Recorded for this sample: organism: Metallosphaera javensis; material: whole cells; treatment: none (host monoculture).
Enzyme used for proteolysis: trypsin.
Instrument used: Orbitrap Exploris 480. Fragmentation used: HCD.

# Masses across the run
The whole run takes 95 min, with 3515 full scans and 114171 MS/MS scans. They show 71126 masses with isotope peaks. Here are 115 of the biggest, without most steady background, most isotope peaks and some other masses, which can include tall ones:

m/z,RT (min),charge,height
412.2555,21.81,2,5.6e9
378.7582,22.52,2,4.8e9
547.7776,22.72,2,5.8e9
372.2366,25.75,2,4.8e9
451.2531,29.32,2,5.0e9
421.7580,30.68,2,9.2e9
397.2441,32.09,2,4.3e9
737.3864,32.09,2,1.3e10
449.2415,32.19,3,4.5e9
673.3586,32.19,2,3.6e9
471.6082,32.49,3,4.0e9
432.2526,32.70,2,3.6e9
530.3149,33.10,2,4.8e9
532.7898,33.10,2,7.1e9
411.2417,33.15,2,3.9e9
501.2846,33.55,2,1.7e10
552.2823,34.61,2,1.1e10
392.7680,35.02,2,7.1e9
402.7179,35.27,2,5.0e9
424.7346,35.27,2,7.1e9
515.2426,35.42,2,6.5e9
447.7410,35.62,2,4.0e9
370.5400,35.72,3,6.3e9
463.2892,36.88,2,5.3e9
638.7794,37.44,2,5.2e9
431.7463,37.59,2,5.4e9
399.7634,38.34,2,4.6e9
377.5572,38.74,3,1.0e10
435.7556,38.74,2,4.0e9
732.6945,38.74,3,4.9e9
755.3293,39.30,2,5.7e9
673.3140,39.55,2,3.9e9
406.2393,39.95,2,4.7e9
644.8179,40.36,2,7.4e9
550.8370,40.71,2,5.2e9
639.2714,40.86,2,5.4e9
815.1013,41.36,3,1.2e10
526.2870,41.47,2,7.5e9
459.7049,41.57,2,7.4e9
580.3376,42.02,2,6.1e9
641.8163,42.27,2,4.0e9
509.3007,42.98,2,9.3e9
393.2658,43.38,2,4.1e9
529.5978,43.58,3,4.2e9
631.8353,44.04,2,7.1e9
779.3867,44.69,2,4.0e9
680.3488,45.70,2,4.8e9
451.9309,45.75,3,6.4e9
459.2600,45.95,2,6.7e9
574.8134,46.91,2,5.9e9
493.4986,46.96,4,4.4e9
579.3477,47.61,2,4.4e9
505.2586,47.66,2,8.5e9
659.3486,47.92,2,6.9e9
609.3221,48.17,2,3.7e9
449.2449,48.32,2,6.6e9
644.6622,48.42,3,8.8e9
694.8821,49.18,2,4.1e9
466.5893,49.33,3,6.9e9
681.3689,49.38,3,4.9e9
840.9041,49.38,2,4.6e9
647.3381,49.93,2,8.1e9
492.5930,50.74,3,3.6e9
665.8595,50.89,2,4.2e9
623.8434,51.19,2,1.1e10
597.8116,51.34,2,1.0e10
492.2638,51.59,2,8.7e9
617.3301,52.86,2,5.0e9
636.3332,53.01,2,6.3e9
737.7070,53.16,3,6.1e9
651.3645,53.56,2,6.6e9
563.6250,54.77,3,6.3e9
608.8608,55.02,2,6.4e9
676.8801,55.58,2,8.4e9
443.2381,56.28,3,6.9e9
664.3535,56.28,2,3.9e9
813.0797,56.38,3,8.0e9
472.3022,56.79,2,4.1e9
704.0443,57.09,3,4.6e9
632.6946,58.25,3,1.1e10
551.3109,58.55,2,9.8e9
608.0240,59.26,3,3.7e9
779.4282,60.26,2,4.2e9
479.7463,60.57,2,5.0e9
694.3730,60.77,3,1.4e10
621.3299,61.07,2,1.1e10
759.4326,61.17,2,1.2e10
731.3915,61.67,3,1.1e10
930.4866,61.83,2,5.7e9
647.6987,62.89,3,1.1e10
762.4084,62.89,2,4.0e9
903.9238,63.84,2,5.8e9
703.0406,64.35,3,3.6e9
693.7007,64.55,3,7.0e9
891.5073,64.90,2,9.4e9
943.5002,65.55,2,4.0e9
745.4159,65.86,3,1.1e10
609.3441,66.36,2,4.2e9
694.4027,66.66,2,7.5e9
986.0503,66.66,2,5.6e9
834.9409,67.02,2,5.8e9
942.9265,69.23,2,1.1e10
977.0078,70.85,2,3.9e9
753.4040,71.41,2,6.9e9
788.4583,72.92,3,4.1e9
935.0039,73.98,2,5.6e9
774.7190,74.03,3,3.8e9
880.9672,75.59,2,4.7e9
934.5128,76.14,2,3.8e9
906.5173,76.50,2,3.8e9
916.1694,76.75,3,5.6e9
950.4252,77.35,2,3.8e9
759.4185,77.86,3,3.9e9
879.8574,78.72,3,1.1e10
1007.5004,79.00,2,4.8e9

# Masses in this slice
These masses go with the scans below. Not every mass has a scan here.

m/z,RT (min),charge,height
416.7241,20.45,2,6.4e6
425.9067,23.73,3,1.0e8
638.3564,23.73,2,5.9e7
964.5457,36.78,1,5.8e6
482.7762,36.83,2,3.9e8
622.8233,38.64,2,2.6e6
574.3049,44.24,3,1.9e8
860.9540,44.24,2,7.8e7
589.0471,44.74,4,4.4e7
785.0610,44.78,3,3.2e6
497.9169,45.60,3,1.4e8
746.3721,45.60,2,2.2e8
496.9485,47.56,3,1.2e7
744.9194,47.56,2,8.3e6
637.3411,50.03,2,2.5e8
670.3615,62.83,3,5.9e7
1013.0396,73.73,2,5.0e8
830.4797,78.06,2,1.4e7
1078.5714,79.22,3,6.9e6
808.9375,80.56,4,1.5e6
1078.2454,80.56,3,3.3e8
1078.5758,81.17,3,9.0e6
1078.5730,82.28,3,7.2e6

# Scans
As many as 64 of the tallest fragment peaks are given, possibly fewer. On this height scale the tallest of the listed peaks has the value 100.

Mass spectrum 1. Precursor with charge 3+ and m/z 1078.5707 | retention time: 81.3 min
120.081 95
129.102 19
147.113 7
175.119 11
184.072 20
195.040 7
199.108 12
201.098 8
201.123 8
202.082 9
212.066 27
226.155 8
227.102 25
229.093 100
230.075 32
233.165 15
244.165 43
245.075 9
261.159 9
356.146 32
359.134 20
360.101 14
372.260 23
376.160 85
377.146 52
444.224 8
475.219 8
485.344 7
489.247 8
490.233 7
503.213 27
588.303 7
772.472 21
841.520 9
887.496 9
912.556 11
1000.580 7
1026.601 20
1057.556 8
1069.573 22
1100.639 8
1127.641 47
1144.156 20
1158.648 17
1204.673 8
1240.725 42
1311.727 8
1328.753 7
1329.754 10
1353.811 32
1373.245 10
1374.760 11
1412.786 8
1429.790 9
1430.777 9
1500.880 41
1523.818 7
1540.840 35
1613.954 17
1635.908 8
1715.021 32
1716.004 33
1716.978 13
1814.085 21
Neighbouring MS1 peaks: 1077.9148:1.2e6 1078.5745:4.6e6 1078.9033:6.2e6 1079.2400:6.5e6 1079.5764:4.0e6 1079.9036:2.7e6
Top candidate: NNFLDEN[Deamidated]VSDATVVTLFLLTNANELLKPK (probable)
Fragment assignments:
147.11 y1
244.17 y2
372.26 y3
485.34 y4
841.52 y7
912.56 y8
1026.60 y9
1127.64 y10
1240.73 y11
1353.81 y12
1500.88 y13
1613.95 y14
1715.02 y15
1814.09 y16
1100.64 y20^2+
1144.16 y21^2+
1373.25 y25^2+
1429.79 y26^2+
229.09 b2
376.16 b3
489.25 b4
129.10 y1-H2O
226.16 y2-H2O
212.07 b2-NH3
359.13 b3-NH3
201.10 a2
201.12 internal TV
233.17 internal FL-CO
245.08 internal DE
261.16 internal FL
360.10 internal DEN[Deamidated]
490.23 internal NFLD
120.08 imm(F)

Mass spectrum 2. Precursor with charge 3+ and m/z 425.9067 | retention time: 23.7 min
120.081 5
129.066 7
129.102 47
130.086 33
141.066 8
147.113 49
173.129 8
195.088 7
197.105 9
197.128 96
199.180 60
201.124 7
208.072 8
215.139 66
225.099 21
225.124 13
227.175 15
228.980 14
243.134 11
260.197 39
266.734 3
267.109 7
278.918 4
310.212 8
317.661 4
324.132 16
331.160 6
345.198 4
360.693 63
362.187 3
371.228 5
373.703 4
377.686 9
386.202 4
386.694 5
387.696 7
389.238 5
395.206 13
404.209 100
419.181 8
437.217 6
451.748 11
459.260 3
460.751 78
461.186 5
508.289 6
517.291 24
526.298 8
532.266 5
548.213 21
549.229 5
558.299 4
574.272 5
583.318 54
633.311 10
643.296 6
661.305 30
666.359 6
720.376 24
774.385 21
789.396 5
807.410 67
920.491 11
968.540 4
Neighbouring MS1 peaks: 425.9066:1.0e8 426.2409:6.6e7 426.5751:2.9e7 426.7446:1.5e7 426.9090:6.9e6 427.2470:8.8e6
Top candidate: ELIISHGHELK (confident)
Fragment assignments:
147.11 y1
260.20 y2
389.24 y3
526.30 y4
583.32 y5
720.38 y6
360.69 y6^2+
807.41 y7
404.21 y7^2+
920.49 y8
460.75 y8^2+
517.29 y9^2+
345.20 y9^3+
243.13 b2
129.10 y1-H2O
130.09 y1-NH3
371.23 y3-H2O
508.29 y4-H2O
789.40 y7-H2O
395.21 y7-H2O^2+
451.75 y8-H2O^2+
225.12 b2-H2O
215.14 a2
173.13 internal IS-CO
195.09 internal HG
197.11 internal SH-CO
199.18 internal LI-CO
201.12 internal IS
225.10 internal SH
227.18 internal LI
267.11 internal HE
324.13 internal GHE
419.18 internal SHGH
437.22 internal GHEL
461.19 internal HGHE

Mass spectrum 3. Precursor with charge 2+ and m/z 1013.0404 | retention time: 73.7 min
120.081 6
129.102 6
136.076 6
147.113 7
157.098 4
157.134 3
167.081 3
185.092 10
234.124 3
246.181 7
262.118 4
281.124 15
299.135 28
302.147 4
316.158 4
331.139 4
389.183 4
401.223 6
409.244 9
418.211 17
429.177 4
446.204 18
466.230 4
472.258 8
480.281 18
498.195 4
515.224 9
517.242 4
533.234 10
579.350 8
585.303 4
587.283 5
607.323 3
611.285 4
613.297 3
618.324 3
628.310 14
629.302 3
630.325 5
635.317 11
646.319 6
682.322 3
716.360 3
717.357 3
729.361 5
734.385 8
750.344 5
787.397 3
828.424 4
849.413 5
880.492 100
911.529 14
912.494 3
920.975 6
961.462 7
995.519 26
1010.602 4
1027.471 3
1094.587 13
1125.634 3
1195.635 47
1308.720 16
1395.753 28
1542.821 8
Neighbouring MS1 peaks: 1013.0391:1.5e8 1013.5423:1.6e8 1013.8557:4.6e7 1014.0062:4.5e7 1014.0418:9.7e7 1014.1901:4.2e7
Top candidate: LAPSNFSITVDPGFVAYVK (confident)
Fragment assignments:
147.11 y1
246.18 y2
409.24 y3
480.28 y4
579.35 y5
880.49 y8
995.52 y9
1094.59 y10
1195.64 y11
1308.72 y12
1395.75 y13
1542.82 y14
920.98 y17^2+
630.33 b6
717.36 b7
129.10 y1-H2O
466.23 b5-NH3
613.30 b6-NH3
157.13 a2
157.10 internal PS-CO
167.08 internal PS-H2O
185.09 internal PS
234.12 internal NF-CO
262.12 internal NF
281.12 internal PSN-H2O
299.14 internal PSN
446.20 internal PSNF
472.26 internal PGFVA
533.23 internal PSNFS
635.32 internal PGFVAY
646.32 internal PSNFSI
120.08 imm(F)
136.08 imm(Y)

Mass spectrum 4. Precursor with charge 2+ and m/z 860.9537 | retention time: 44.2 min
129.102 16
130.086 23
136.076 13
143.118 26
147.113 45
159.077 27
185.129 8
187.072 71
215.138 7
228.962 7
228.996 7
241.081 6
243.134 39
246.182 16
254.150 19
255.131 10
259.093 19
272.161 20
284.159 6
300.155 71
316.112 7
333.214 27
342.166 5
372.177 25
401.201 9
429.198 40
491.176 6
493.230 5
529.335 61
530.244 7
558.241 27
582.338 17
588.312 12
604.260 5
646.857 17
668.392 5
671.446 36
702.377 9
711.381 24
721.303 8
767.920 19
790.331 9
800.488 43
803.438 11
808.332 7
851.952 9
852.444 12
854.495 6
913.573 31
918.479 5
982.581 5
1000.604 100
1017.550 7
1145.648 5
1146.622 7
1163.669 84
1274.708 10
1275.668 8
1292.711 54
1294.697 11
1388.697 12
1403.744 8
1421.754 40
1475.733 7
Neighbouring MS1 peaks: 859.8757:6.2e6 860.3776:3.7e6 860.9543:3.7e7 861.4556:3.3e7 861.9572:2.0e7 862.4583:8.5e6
Top candidate: DALEEYSIEKPISVK (confident)
Fragment assignments:
147.11 y1
246.18 y2
333.21 y3
671.45 y6
800.49 y7
913.57 y8
1000.60 y9
1163.67 y10
582.34 y10^2+
1292.71 y11
646.86 y11^2+
1421.75 y12
711.38 y12^2+
767.92 y13^2+
803.44 y14^2+
187.07 b2
300.16 b3
429.20 b4
558.24 b5
721.30 b6
808.33 b7
1388.70 b12
1475.73 b13
129.10 y1-H2O
130.09 y1-NH3
1145.65 y10-H2O
1274.71 y11-H2O
1403.74 y12-H2O
702.38 y12-H2O^2+
790.33 b7-H2O
159.08 a2
272.16 a3
401.20 a4
530.24 a5
851.95 p-H2O^2+
852.44 p-NH3^2+
185.13 internal AL
215.14 internal LE-CO
241.08 internal EE-H2O
243.13 internal LE
259.09 internal EE
372.18 internal LEE
493.23 internal EYSI
136.08 imm(Y)

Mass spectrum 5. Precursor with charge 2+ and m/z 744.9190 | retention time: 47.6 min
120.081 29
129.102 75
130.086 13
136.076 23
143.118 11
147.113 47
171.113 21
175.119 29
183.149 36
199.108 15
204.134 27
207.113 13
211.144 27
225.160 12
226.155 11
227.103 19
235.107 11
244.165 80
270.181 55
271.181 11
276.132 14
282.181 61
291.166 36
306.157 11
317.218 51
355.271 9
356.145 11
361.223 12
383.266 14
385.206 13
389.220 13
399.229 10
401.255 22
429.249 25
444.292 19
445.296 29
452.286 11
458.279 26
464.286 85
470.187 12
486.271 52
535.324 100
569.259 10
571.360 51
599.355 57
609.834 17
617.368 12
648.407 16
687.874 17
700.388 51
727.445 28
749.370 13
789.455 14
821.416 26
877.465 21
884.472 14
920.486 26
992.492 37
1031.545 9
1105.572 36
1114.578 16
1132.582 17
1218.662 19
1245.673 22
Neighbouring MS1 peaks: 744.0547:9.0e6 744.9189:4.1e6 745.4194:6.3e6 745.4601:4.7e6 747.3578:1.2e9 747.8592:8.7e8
Top candidate: KLSEID[Methyl]PSFTLPK (possible); or KLSE[Methyl]IDPSFTLPK (unlikely); or K[Methyl]LSEIDPSFTLPK (unlikely)
The site of the modification is ambiguous.
Fragment assignments, taking the likeliest candidate:
147.11 y1
244.17 y2
789.46 y7
700.39 b6
884.47 b8
1031.55 b9
1132.58 b10
1245.67 b11
129.10 y1-H2O
130.09 y1-NH3
226.16 y2-H2O
225.16 b2-NH3
1114.58 b10-H2O
120.08 imm(F)

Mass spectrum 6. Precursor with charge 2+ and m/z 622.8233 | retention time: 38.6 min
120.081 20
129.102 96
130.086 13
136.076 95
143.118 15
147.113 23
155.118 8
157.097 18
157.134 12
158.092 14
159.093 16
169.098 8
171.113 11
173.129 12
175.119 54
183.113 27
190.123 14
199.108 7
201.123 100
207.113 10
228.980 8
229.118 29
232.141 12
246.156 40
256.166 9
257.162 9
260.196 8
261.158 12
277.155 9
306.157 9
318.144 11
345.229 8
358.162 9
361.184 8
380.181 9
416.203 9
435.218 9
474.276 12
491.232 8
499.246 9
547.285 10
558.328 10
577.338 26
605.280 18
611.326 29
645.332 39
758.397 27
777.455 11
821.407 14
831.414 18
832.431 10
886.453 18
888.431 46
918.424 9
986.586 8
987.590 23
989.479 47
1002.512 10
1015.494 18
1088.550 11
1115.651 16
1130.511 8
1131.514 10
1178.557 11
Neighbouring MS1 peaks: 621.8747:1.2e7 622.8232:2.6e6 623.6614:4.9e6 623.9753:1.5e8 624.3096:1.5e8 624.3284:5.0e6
Top candidate: GVVTGWGQVEGR (confident)
Fragment assignments:
175.12 y1
232.14 y2
361.18 y3
645.33 y6
831.41 y7
888.43 y8
989.48 y9
1088.55 y10
157.10 b2
256.17 b3
158.09 y1-NH3
129.10 a2
159.09 imm(W)

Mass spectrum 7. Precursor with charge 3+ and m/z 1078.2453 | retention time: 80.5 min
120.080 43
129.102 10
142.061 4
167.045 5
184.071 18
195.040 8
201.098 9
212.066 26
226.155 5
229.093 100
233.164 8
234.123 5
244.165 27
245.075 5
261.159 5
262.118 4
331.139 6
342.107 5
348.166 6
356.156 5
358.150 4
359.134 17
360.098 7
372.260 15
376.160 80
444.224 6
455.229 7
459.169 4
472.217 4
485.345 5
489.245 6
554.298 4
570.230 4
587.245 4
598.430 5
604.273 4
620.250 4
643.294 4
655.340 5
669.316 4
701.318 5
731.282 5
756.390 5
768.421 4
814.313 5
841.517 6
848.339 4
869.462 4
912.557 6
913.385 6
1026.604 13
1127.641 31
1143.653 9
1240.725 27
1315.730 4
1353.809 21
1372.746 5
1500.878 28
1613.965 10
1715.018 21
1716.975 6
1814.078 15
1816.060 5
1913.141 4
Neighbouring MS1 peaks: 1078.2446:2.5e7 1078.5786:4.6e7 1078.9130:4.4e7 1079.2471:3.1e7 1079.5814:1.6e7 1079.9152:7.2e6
Compared with scan 1, the neutral mass is about 0.98 Da lighter. Recurring here: that scan's y9, y10, y11, y12, y13, y14, y15 and y16. Moved by the same mass, divided by the ion's charge: scan 1's y25^2+ to 1372.75.
Top candidate: NNFLDENVSDATVVTLFLLTNANELLKPK (confident)
Fragment assignments:
244.17 y2
372.26 y3
485.35 y4
598.43 y5
841.52 y7
912.56 y8
1026.60 y9
1127.64 y10
1240.73 y11
1353.81 y12
1500.88 y13
1613.97 y14
1715.02 y15
1814.08 y16
1913.14 y17
1372.75 y25^2+
229.09 b2
376.16 b3
489.25 b4
604.27 b5
129.10 y1-H2O
226.16 y2-H2O
212.07 b2-NH3
358.15 b3-H2O
359.13 b3-NH3
472.22 b4-NH3
587.25 b5-NH3
201.10 a2
348.17 a3
233.16 internal FL-CO
234.12 internal NF-CO
245.08 internal DE
261.16 internal FL
262.12 internal NF
120.08 imm(F)

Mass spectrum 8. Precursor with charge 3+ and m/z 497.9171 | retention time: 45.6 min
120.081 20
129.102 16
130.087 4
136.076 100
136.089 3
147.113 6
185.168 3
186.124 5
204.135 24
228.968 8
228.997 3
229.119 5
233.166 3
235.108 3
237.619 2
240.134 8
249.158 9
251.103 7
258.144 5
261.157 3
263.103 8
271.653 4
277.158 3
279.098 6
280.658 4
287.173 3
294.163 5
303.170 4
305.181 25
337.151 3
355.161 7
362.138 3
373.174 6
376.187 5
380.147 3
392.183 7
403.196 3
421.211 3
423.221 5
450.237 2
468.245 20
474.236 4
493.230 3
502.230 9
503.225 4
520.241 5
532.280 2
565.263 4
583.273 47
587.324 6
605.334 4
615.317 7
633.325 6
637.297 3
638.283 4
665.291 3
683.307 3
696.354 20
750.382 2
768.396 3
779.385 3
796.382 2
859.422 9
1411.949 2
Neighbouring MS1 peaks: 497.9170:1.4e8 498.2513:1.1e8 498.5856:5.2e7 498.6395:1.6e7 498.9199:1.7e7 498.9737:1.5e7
Top candidate: EKDFIYIDYTGK (confident)
Fragment assignments:
147.11 y1
204.14 y2
305.18 y3
468.25 y4
583.27 y5
696.35 y6
859.42 y7
258.14 b2
373.17 b3
520.24 b4
633.33 b5
796.38 b6
129.10 y1-H2O
130.09 y1-NH3
186.12 y2-H2O
287.17 y3-H2O
450.24 y4-H2O
565.26 y5-H2O
421.21 y7-H2O^2+
240.13 b2-H2O
355.16 b3-H2O
502.23 b4-H2O
615.32 b5-H2O
605.33 a5
768.40 a6
229.12 internal ID
235.11 internal DF-CO
249.16 internal IY-CO
251.10 internal DY-CO
263.10 internal DF
277.16 internal IY
279.10 internal DY
376.19 internal DFI
380.15 internal DYT
392.18 internal YID
493.23 internal IDYT
120.08 imm(F)
136.08 imm(Y)

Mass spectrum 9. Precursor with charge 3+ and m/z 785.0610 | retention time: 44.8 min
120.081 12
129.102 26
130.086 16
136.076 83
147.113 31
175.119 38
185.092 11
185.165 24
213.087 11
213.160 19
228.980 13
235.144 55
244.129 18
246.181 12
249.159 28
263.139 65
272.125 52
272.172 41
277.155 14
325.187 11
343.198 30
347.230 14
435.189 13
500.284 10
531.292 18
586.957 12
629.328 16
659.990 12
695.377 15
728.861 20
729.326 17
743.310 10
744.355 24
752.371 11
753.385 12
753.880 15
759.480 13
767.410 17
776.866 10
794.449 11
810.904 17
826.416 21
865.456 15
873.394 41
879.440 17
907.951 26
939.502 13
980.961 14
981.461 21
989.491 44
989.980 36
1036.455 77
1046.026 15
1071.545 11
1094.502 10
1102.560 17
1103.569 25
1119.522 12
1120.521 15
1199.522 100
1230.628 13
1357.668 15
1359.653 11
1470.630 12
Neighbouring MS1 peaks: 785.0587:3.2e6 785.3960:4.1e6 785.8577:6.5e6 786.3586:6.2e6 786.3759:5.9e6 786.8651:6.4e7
Top candidate: VYIYGHDTTSLNDDELSK[Methyl]IR (unlikely); or VYIYGHDTTSLNDDE[Methyl]LSKIR (unlikely)
The site of the modification is ambiguous.
Fragment assignments, taking the likeliest candidate:
175.12 y1
759.48 y6
1103.57 y9
753.39 y13^2+
810.90 y14^2+
879.44 y15^2+
907.95 y16^2+
989.49 y17^2+
659.99 y17^3+
1046.03 y18^2+
263.14 b2
980.96 y17-NH3^2+
1119.52 b10-H2O
235.14 a2
136.08 imm(Y)
753.88 y13^2+ 13C
981.46 y17-NH3^2+ 13C
1120.52 b10-H2O 13C

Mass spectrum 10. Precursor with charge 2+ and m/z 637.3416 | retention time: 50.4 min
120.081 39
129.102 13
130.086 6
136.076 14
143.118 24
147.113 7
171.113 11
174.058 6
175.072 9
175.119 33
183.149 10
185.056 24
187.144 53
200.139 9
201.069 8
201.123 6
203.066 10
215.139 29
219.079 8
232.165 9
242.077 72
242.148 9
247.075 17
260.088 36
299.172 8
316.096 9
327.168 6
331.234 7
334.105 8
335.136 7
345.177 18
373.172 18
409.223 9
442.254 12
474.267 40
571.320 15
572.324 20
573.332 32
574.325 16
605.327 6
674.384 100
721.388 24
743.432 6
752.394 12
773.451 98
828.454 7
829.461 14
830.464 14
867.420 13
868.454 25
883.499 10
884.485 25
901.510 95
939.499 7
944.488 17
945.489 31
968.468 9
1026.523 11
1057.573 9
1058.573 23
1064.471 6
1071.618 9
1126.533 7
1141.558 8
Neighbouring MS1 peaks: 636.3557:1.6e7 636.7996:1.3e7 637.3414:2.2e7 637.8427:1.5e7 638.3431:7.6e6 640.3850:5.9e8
Top candidate: DSGLQVTVGLER (confident)
Fragment assignments:
175.12 y1
474.27 y4
573.33 y5
674.38 y6
773.45 y7
901.51 y8
1071.62 y10
203.07 b2
260.09 b3
373.17 b4
883.50 y8-H2O
884.49 y8-NH3
442.25 y8-H2O^2+
571.32 y11-NH3^2+
185.06 b2-H2O
242.08 b3-H2O
175.07 a2
345.18 a4
143.12 internal GL-CO
171.11 internal GL
201.12 internal VT
242.15 internal LQ
299.17 internal GLQ

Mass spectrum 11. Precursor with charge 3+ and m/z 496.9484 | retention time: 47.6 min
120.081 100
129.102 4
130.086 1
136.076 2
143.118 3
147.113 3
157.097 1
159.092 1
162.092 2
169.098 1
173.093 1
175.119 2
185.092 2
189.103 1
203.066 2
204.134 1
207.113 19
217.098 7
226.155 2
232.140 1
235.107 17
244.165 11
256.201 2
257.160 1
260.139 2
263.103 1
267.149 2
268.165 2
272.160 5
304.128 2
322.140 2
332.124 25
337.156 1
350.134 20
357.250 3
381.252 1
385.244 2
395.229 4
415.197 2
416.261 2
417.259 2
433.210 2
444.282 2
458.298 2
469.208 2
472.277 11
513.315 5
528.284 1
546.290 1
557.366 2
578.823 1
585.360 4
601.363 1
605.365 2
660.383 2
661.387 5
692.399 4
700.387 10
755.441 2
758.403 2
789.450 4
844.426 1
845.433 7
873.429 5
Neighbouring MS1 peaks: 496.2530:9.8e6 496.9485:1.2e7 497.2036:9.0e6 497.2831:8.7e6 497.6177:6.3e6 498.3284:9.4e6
Top candidate: K[Methyl]LSEIDPSFTLPK (probable)
Fragment assignments:
147.11 y1
244.17 y2
357.25 y3
458.30 y4
605.37 y5
692.40 y6
789.45 y7
395.23 y7^2+
256.20 b2
472.28 b4
585.36 b5
700.39 b6
129.10 y1-H2O
130.09 y1-NH3
226.16 y2-H2O
444.28 a4
557.37 a5
157.10 internal PS-CO
185.09 internal PS
207.11 internal SF-CO
217.10 internal SF-H2O
235.11 internal SF
433.21 internal PSFT
546.29 internal PSFTL
120.08 imm(F)

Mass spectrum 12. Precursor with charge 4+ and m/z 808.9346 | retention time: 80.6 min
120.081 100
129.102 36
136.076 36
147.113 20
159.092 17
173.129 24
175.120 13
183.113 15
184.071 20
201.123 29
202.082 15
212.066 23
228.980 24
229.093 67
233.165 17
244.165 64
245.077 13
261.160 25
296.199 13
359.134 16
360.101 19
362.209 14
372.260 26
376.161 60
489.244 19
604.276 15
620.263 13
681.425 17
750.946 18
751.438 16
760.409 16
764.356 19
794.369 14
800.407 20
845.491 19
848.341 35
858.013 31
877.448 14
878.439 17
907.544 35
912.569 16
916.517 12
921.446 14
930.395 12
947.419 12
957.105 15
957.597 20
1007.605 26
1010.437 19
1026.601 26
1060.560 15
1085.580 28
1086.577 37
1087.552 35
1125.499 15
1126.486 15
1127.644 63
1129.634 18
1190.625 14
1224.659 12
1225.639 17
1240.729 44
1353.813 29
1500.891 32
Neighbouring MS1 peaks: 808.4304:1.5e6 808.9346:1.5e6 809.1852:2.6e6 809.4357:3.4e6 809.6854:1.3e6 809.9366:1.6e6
The same neutral mass as scan 7, in a different charge state and at about the same time. Recurring here: that scan's y2, y3, y8, y9, y10, y11, y12 and y13.
Top candidate: NNFLDENVSDATVVTLFLLTNANELLKPK (confident)
Fragment assignments:
147.11 y1
244.17 y2
372.26 y3
912.57 y8
1026.60 y9
1127.64 y10
1240.73 y11
1353.81 y12
1500.89 y13
750.95 y13^2+
858.01 y15^2+
907.54 y16^2+
1007.61 y18^2+
229.09 b2
376.16 b3
489.24 b4
604.28 b5
129.10 y1-H2O
212.07 b2-NH3
359.13 b3-NH3
173.13 internal TV-CO
183.11 internal TV-H2O
201.12 internal TV
233.17 internal FL-CO
245.08 internal DE
261.16 internal FL
362.21 internal TLF
120.08 imm(F)
Probable co-eluting peptide: RETVYDIISFIPEVIEELEK/3 at m/z 808.10, with y6 760.41, b6 764.36, b7 877.45, y9 1085.58

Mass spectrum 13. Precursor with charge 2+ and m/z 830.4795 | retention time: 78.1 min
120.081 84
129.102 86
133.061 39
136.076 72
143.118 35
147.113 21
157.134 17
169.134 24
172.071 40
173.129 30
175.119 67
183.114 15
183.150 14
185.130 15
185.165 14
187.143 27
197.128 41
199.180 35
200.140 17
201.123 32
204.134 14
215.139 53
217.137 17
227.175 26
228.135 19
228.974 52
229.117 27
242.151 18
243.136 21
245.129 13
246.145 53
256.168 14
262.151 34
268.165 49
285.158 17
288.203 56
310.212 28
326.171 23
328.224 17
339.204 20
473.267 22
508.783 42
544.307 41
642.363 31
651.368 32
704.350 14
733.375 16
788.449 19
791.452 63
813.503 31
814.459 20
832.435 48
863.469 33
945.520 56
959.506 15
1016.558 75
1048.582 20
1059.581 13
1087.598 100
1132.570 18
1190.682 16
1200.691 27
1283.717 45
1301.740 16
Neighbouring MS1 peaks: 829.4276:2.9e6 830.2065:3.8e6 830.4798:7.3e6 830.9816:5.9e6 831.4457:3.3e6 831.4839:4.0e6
Top candidate: KPVMNYVLAALTLLN (confident)
Fragment assignments:
133.06 y1
246.15 y2
733.38 b6
832.44 b7
945.52 b8
473.27 b8^2+
1016.56 b9
508.78 b9^2+
1087.60 b10
544.31 b10^2+
1200.69 b11
1301.74 b12
651.37 b12^2+
228.14 y2-H2O
229.12 y2-NH3
1283.72 b12-H2O
642.36 b12-H2O^2+
256.17 internal LAA
310.21 internal LTL-H2O
328.22 internal LTL
136.08 imm(Y)

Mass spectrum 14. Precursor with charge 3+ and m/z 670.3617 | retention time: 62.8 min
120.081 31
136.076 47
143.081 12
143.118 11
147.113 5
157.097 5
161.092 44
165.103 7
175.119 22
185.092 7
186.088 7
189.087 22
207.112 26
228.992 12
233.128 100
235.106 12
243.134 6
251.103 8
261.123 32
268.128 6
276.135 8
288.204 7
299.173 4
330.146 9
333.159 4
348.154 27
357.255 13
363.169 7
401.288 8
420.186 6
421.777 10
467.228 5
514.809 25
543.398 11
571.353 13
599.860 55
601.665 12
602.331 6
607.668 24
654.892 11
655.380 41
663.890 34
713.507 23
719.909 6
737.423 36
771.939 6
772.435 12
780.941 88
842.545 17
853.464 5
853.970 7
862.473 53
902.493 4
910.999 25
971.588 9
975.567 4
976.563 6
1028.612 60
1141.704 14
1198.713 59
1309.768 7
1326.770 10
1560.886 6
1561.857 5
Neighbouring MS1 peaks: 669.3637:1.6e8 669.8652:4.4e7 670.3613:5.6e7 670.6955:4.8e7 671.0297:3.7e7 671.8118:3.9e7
Top candidate: TSPYSFQGLGEEGLK[Methyl]ILR (probable)
Fragment assignments:
175.12 y1
288.20 y2
401.29 y3
543.40 y4
713.51 y6
357.26 y6^2+
842.55 y7
421.78 y7^2+
971.59 y8
1028.61 y9
514.81 y9^2+
1141.70 y10
571.35 y10^2+
1198.71 y11
599.86 y11^2+
1326.77 y12
663.89 y12^2+
737.42 y13^2+
1560.89 y14
780.94 y14^2+
862.47 y15^2+
911.00 y16^2+
607.67 y16^3+
189.09 b2
654.89 y12-H2O^2+
655.38 y12-NH3^2+
771.94 y14-H2O^2+
772.44 y14-NH3^2+
853.46 y15-H2O^2+
853.97 y15-NH3^2+
902.49 y16-NH3^2+
268.13 b3-H2O
161.09 a2
157.10 internal SP-CO
185.09 internal SP
186.09 internal QG
207.11 internal SF-CO
233.13 internal PY-CO
235.11 internal SF
251.10 internal YS
261.12 internal PY
276.14 internal FQ
299.17 internal QGL
330.15 internal SPY-H2O
333.16 internal FQG
348.15 internal SPY
363.17 internal SFQ
420.19 internal SFQG
120.08 imm(F)
136.08 imm(Y)

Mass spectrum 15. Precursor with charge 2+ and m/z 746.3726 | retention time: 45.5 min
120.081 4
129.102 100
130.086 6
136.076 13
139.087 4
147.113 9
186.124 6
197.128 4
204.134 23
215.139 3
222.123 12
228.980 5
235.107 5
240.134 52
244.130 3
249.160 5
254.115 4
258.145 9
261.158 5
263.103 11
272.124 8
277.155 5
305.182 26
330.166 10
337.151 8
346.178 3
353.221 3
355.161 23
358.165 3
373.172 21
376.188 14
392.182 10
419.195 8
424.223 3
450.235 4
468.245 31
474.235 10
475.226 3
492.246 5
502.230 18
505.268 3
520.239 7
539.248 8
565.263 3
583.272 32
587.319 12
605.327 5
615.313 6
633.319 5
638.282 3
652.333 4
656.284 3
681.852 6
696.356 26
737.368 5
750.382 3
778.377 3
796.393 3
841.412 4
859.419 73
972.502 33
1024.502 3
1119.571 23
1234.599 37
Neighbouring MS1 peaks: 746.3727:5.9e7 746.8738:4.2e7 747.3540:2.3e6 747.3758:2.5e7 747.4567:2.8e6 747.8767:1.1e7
The same neutral mass as scan 8, at another charge and at about the same time. Shared peaks include that scan's b6, y1, y2, y3, y4, y5, y6 and y7.
Top candidate: EKDFIYIDYTGK (confident)
Fragment assignments:
147.11 y1
204.13 y2
305.18 y3
468.25 y4
583.27 y5
696.36 y6
859.42 y7
972.50 y8
1119.57 y9
1234.60 y10
681.85 y11^2+
258.15 b2
373.17 b3
520.24 b4
633.32 b5
796.39 b6
1024.50 b8
129.10 y1-H2O
130.09 y1-NH3
186.12 y2-H2O
450.24 y4-H2O
565.26 y5-H2O
841.41 y7-H2O
240.13 b2-H2O
355.16 b3-H2O
502.23 b4-H2O
615.31 b5-H2O
778.38 b6-H2O
492.25 a4
605.33 a5
737.37 p-H2O^2+
235.11 internal DF-CO
244.13 internal KD
249.16 internal IY-CO
261.16 internal FI
263.10 internal DF
277.16 internal IY
376.19 internal DFI
392.18 internal YID
424.22 internal FIY
505.27 internal IYID
539.25 internal DFIY
120.08 imm(F)
136.08 imm(Y)

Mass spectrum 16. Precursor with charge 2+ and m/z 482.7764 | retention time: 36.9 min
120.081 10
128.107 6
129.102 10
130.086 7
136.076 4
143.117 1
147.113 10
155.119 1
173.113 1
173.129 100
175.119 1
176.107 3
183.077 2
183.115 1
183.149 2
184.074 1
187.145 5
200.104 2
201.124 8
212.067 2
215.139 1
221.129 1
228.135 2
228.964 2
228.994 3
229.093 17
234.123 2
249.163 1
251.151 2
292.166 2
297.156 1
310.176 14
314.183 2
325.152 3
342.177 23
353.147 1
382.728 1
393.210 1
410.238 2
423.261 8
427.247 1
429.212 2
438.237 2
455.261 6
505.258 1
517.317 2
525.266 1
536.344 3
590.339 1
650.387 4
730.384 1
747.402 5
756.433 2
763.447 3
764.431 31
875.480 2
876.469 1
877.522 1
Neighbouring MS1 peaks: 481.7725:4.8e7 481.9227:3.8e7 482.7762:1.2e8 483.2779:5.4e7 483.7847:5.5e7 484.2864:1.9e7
Top candidate: SINNLLYK (confident)
Fragment assignments:
147.11 y1
310.18 y2
423.26 y3
536.34 y4
650.39 y5
764.43 y6
877.52 y7
201.12 b2
429.21 b4
129.10 y1-H2O
130.09 y1-NH3
292.17 y2-H2O
747.40 y6-NH3
183.12 b2-H2O
297.16 b3-H2O
525.27 b5-NH3
173.13 a2
228.14 internal IN
229.09 internal NN
342.18 internal INN
455.26 internal INNL
136.08 imm(Y)

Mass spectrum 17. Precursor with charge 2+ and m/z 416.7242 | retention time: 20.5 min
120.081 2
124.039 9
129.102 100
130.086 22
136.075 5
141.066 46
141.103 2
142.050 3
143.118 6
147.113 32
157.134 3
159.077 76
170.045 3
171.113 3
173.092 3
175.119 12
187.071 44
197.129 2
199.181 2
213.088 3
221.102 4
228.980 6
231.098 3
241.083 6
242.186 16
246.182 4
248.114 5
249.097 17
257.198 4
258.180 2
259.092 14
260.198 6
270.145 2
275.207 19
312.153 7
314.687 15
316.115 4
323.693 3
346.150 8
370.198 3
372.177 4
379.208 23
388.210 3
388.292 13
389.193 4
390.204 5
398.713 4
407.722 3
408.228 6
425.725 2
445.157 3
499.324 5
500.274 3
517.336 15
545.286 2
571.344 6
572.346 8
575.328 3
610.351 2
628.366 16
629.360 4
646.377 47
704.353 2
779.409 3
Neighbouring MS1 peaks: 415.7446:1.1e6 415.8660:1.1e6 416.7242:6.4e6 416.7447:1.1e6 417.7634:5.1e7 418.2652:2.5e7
Top candidate: GEEELKK (probable)
Fragment assignments:
147.11 y1
275.21 y2
388.29 y3
517.34 y4
646.38 y5
323.69 y5^2+
388.21 y6^2+
187.07 b2
316.12 b3
445.16 b4
129.10 y1-H2O
130.09 y1-NH3
257.20 y2-H2O
258.18 y2-NH3
499.32 y4-H2O
628.37 y5-H2O
314.69 y5-H2O^2+
379.21 y6-H2O^2+
159.08 a2
407.72 p-H2O^2+
231.10 internal EE-CO
241.08 internal EE-H2O
242.19 internal LK
259.09 internal EE
372.18 internal EEL
500.27 internal EELK

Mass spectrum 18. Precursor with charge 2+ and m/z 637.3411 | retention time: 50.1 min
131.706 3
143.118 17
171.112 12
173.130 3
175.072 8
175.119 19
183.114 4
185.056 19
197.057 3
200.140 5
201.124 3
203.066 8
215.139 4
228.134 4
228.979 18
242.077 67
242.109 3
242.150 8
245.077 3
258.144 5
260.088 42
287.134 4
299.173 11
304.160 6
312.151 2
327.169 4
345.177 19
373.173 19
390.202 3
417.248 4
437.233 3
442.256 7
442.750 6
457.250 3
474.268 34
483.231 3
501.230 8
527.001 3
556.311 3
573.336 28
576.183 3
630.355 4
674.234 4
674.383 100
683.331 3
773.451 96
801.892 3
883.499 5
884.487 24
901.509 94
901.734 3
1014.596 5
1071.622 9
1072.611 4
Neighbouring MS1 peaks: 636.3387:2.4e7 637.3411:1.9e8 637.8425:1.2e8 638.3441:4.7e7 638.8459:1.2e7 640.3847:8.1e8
Same precursor as scan 10 and at about the same time. The peaks in common include that scan's b4, y1, y4, y5, y6, y7, y8 and y10.
Top candidate: DSGLQVTVGLER (confident)
Fragment assignments:
175.12 y1
304.16 y2
417.25 y3
474.27 y4
573.34 y5
674.38 y6
773.45 y7
901.51 y8
1014.60 y9
1071.62 y10
203.07 b2
260.09 b3
373.17 b4
501.23 b5
287.13 y2-NH3
556.31 y5-NH3
883.50 y8-H2O
884.49 y8-NH3
442.26 y8-H2O^2+
442.75 y8-NH3^2+
185.06 b2-H2O
242.08 b3-H2O
683.33 b7-H2O
175.07 a2
345.18 a4
143.12 internal GL-CO
171.11 internal GL
173.13 internal VT-CO
183.11 internal VT-H2O
200.14 internal QV-CO
201.12 internal VT
228.13 internal QV
242.15 internal LQ
258.14 internal SGL
299.17 internal GLQ

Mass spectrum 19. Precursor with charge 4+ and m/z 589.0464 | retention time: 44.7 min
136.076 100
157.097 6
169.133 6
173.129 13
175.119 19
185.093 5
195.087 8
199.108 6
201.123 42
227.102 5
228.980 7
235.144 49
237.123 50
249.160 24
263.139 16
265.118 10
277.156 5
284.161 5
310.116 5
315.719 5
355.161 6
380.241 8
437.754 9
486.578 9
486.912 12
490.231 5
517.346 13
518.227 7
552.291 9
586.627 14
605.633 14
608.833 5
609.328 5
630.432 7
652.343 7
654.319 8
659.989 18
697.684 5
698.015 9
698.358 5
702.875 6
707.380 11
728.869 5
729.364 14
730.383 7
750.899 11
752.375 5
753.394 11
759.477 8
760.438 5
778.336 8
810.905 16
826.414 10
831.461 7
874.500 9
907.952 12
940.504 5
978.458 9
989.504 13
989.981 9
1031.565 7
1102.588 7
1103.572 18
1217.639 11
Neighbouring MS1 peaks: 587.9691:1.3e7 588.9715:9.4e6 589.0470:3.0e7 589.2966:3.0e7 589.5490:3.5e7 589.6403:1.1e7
Top candidate: VYIYGHDTTSLNDDELSK[Methyl]IR (probable)
Fragment assignments:
175.12 y1
517.35 y4
630.43 y5
315.72 y5^2+
759.48 y6
380.24 y6^2+
874.50 y7
437.75 y7^2+
1103.57 y9
552.29 y9^2+
608.83 y10^2+
652.34 y11^2+
702.88 y12^2+
753.39 y13^2+
810.91 y14^2+
586.63 y15^3+
907.95 y16^2+
605.63 y16^3+
659.99 y17^3+
697.68 y18^3+
263.14 b2
235.14 a2
173.13 internal SL-CO
195.09 internal GH
201.12 internal SL
249.16 internal YI-CO
277.16 internal YI
310.12 internal GHD
136.08 imm(Y)
698.02 y18^3+ 13C

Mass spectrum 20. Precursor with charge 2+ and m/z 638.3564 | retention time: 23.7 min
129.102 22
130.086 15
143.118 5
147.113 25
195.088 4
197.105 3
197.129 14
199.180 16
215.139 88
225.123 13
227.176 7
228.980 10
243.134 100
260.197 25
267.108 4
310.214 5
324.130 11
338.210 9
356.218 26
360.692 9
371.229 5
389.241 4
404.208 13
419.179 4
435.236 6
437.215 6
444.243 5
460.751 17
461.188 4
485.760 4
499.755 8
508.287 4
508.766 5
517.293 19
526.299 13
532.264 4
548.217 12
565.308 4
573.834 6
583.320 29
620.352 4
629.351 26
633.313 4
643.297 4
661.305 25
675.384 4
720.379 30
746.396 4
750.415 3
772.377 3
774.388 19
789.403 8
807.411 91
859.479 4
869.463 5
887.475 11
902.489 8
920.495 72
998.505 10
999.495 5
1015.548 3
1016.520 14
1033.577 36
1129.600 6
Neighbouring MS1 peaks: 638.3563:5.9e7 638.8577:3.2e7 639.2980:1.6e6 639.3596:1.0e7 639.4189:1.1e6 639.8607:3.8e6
The same neutral mass as scan 2, at another charge and at about the same time. The peaks in common include scan 2's y5, y6, y6^2+, y7, y7^2+, y8, y8^2+ and y9^2+.
Top candidate: ELIISHGHELK (confident)
Fragment assignments:
147.11 y1
260.20 y2
389.24 y3
526.30 y4
583.32 y5
720.38 y6
360.69 y6^2+
807.41 y7
404.21 y7^2+
920.50 y8
460.75 y8^2+
1033.58 y9
517.29 y9^2+
573.83 y10^2+
243.13 b2
356.22 b3
750.42 b7
887.48 b8
444.24 b8^2+
1016.52 b9
508.77 b9^2+
1129.60 b10
565.31 b10^2+
129.10 y1-H2O
130.09 y1-NH3
371.23 y3-H2O
508.29 y4-H2O
789.40 y7-H2O
902.49 y8-H2O
225.12 b2-H2O
338.21 b3-H2O
675.38 b6-H2O
869.46 b8-H2O
435.24 b8-H2O^2+
998.51 b9-H2O
499.76 b9-H2O^2+
215.14 a2
859.48 a8
629.35 p-H2O^2+
195.09 internal HG
199.18 internal LI-CO
227.18 internal LI
267.11 internal HE
324.13 internal GHE
419.18 internal SHGH
437.22 internal GHEL
461.19 internal HGHE

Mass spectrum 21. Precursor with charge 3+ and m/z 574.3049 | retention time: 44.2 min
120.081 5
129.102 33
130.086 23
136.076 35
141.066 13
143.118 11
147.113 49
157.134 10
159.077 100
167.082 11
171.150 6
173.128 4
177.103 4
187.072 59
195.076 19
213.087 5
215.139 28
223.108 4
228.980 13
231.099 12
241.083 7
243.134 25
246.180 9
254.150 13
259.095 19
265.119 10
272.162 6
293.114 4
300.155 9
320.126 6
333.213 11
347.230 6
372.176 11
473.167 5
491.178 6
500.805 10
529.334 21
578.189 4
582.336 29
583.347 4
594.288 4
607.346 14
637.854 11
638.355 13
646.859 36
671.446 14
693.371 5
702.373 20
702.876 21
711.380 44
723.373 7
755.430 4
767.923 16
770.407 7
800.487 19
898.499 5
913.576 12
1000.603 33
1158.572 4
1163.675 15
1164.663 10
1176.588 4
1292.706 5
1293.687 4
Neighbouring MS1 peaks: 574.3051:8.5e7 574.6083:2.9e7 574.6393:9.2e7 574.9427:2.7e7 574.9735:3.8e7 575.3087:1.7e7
Same neutral mass as scan 4, in a different charge state and at about the same time. The peaks in common include that scan's y8, y9, y10, y10^2+, y11, y11^2+, y12^2+ and y13^2+.
Top candidate: DALEEYSIEKPISVK (confident)
Fragment assignments:
147.11 y1
246.18 y2
333.21 y3
671.45 y6
800.49 y7
913.58 y8
1000.60 y9
500.81 y9^2+
1163.68 y10
582.34 y10^2+
1292.71 y11
646.86 y11^2+
711.38 y12^2+
767.92 y13^2+
187.07 b2
300.16 b3
129.10 y1-H2O
130.09 y1-NH3
215.14 y4-NH3^2+
637.85 y11-H2O^2+
702.37 y12-H2O^2+
159.08 a2
272.16 a3
243.13 internal LE
265.12 internal EY-CO
293.11 internal EY
372.18 internal LEE
136.08 imm(Y)
638.36 y11-H2O^2+ 13C
702.88 y12-H2O^2+ 13C

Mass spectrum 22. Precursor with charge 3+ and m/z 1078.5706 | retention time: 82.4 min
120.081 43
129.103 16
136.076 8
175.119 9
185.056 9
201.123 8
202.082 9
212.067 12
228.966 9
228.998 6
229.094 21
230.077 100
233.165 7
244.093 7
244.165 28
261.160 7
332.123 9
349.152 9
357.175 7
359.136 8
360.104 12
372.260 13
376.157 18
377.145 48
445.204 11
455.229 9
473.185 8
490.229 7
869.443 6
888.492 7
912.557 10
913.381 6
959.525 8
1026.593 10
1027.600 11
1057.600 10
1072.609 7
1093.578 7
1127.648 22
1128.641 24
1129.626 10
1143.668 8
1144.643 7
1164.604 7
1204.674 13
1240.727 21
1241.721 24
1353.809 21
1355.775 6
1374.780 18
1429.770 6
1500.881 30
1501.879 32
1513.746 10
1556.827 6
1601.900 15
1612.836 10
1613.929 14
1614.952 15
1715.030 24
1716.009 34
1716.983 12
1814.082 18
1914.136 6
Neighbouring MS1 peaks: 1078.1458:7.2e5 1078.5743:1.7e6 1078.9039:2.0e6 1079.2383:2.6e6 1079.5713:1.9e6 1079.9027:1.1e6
Top candidate: NN[Deamidated]FLDENVSDATVVTLFLLTNANELLKPK (unlikely); or N[Deamidated]NFLDENVSDATVVTLFLLTNANELLKPK (unlikely); or NNFLDEN[Deamidated]VSDATVVTLFLLTNANELLKPK (unlikely)
The site of the modification is ambiguous.
Fragment assignments, taking the likeliest candidate:
244.17 y2
372.26 y3
912.56 y8
1026.59 y9
1127.65 y10
1240.73 y11
1353.81 y12
1500.88 y13
1814.08 y16
230.08 b2
377.15 b3
490.23 b4
129.10 y1-H2O
212.07 b2-H2O
359.14 b3-H2O
202.08 a2
349.15 a3
201.12 internal TV
233.17 internal FL-CO
244.09 internal EN
261.16 internal FL
357.18 internal NEL
120.08 imm(F)
1027.60 y9 13C
1241.72 y11 13C
1501.88 y13 13C

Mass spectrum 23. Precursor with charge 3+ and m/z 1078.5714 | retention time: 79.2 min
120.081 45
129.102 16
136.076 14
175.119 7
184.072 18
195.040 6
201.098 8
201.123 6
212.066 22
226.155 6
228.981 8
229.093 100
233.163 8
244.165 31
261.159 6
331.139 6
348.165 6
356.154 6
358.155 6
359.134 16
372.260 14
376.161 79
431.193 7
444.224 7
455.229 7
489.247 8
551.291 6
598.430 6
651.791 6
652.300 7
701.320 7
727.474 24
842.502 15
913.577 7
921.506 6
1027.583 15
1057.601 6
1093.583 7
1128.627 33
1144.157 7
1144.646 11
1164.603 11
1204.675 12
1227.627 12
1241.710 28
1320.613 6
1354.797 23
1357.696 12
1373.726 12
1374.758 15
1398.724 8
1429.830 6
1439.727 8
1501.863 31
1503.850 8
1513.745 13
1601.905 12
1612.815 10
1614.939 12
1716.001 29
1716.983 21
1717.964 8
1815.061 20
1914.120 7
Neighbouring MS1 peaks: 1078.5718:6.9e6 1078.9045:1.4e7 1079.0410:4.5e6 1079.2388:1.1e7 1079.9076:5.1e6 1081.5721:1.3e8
Same precursor as scan 1, but 2 min earlier. A modification may sit on another residue here, which would move the fragments between the two sites. The peaks in common include that scan's b2, b3, b4, y2 and y3.
Top candidate: NNFLDENVSDATVVTLFLLTNAN[Deamidated]ELLKPK (probable)
Fragment assignments:
244.17 y2
372.26 y3
598.43 y5
727.47 y6
842.50 y7
1027.58 y9
1128.63 y10
1241.71 y11
1354.80 y12
1501.86 y13
1614.94 y14
1716.00 y15
1815.06 y16
1914.12 y17
1144.65 y21^2+
229.09 b2
376.16 b3
489.25 b4
129.10 y1-H2O
226.16 y2-H2O
212.07 b2-NH3
358.16 b3-H2O
359.13 b3-NH3
201.10 a2
348.17 a3
201.12 internal TV
233.16 internal FL-CO
261.16 internal FL
120.08 imm(F)

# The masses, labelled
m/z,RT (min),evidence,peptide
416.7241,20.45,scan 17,GEEELKK
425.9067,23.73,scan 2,ELIISHGHELK
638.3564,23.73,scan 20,ELIISHGHELK
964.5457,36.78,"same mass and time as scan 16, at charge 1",SINNLLYK
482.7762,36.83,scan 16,SINNLLYK
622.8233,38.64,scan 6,GVVTGWGQVEGR
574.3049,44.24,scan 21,DALEEYSIEKPISVK
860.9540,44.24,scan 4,DALEEYSIEKPISVK
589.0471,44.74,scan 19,VYIYGHDTTSLNDDELSK[Methyl]IR
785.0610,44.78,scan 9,VYIYGHDTTSLNDDELSK[Methyl]IR (only a guess)
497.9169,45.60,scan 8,EKDFIYIDYTGK
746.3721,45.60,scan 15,EKDFIYIDYTGK
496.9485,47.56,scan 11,K[Methyl]LSEIDPSFTLPK
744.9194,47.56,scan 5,KLSEID[Methyl]PSFTLPK (site uncertain)
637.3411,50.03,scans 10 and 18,DSGLQVTVGLER
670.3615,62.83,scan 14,TSPYSFQGLGEEGLK[Methyl]ILR
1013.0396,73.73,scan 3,LAPSNFSITVDPGFVAYVK
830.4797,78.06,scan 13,KPVMNYVLAALTLLN
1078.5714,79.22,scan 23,NNFLDENVSDATVVTLFLLTNAN[Deamidated]ELLKPK
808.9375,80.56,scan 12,NNFLDENVSDATVVTLFLLTNANELLKPK
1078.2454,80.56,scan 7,NNFLDENVSDATVVTLFLLTNANELLKPK
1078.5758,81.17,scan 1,NNFLDEN[Deamidated]VSDATVVTLFLLTNANELLKPK
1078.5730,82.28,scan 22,NN[Deamidated]FLDENVSDATVVTLFLLTNANELLKPK (only a guess)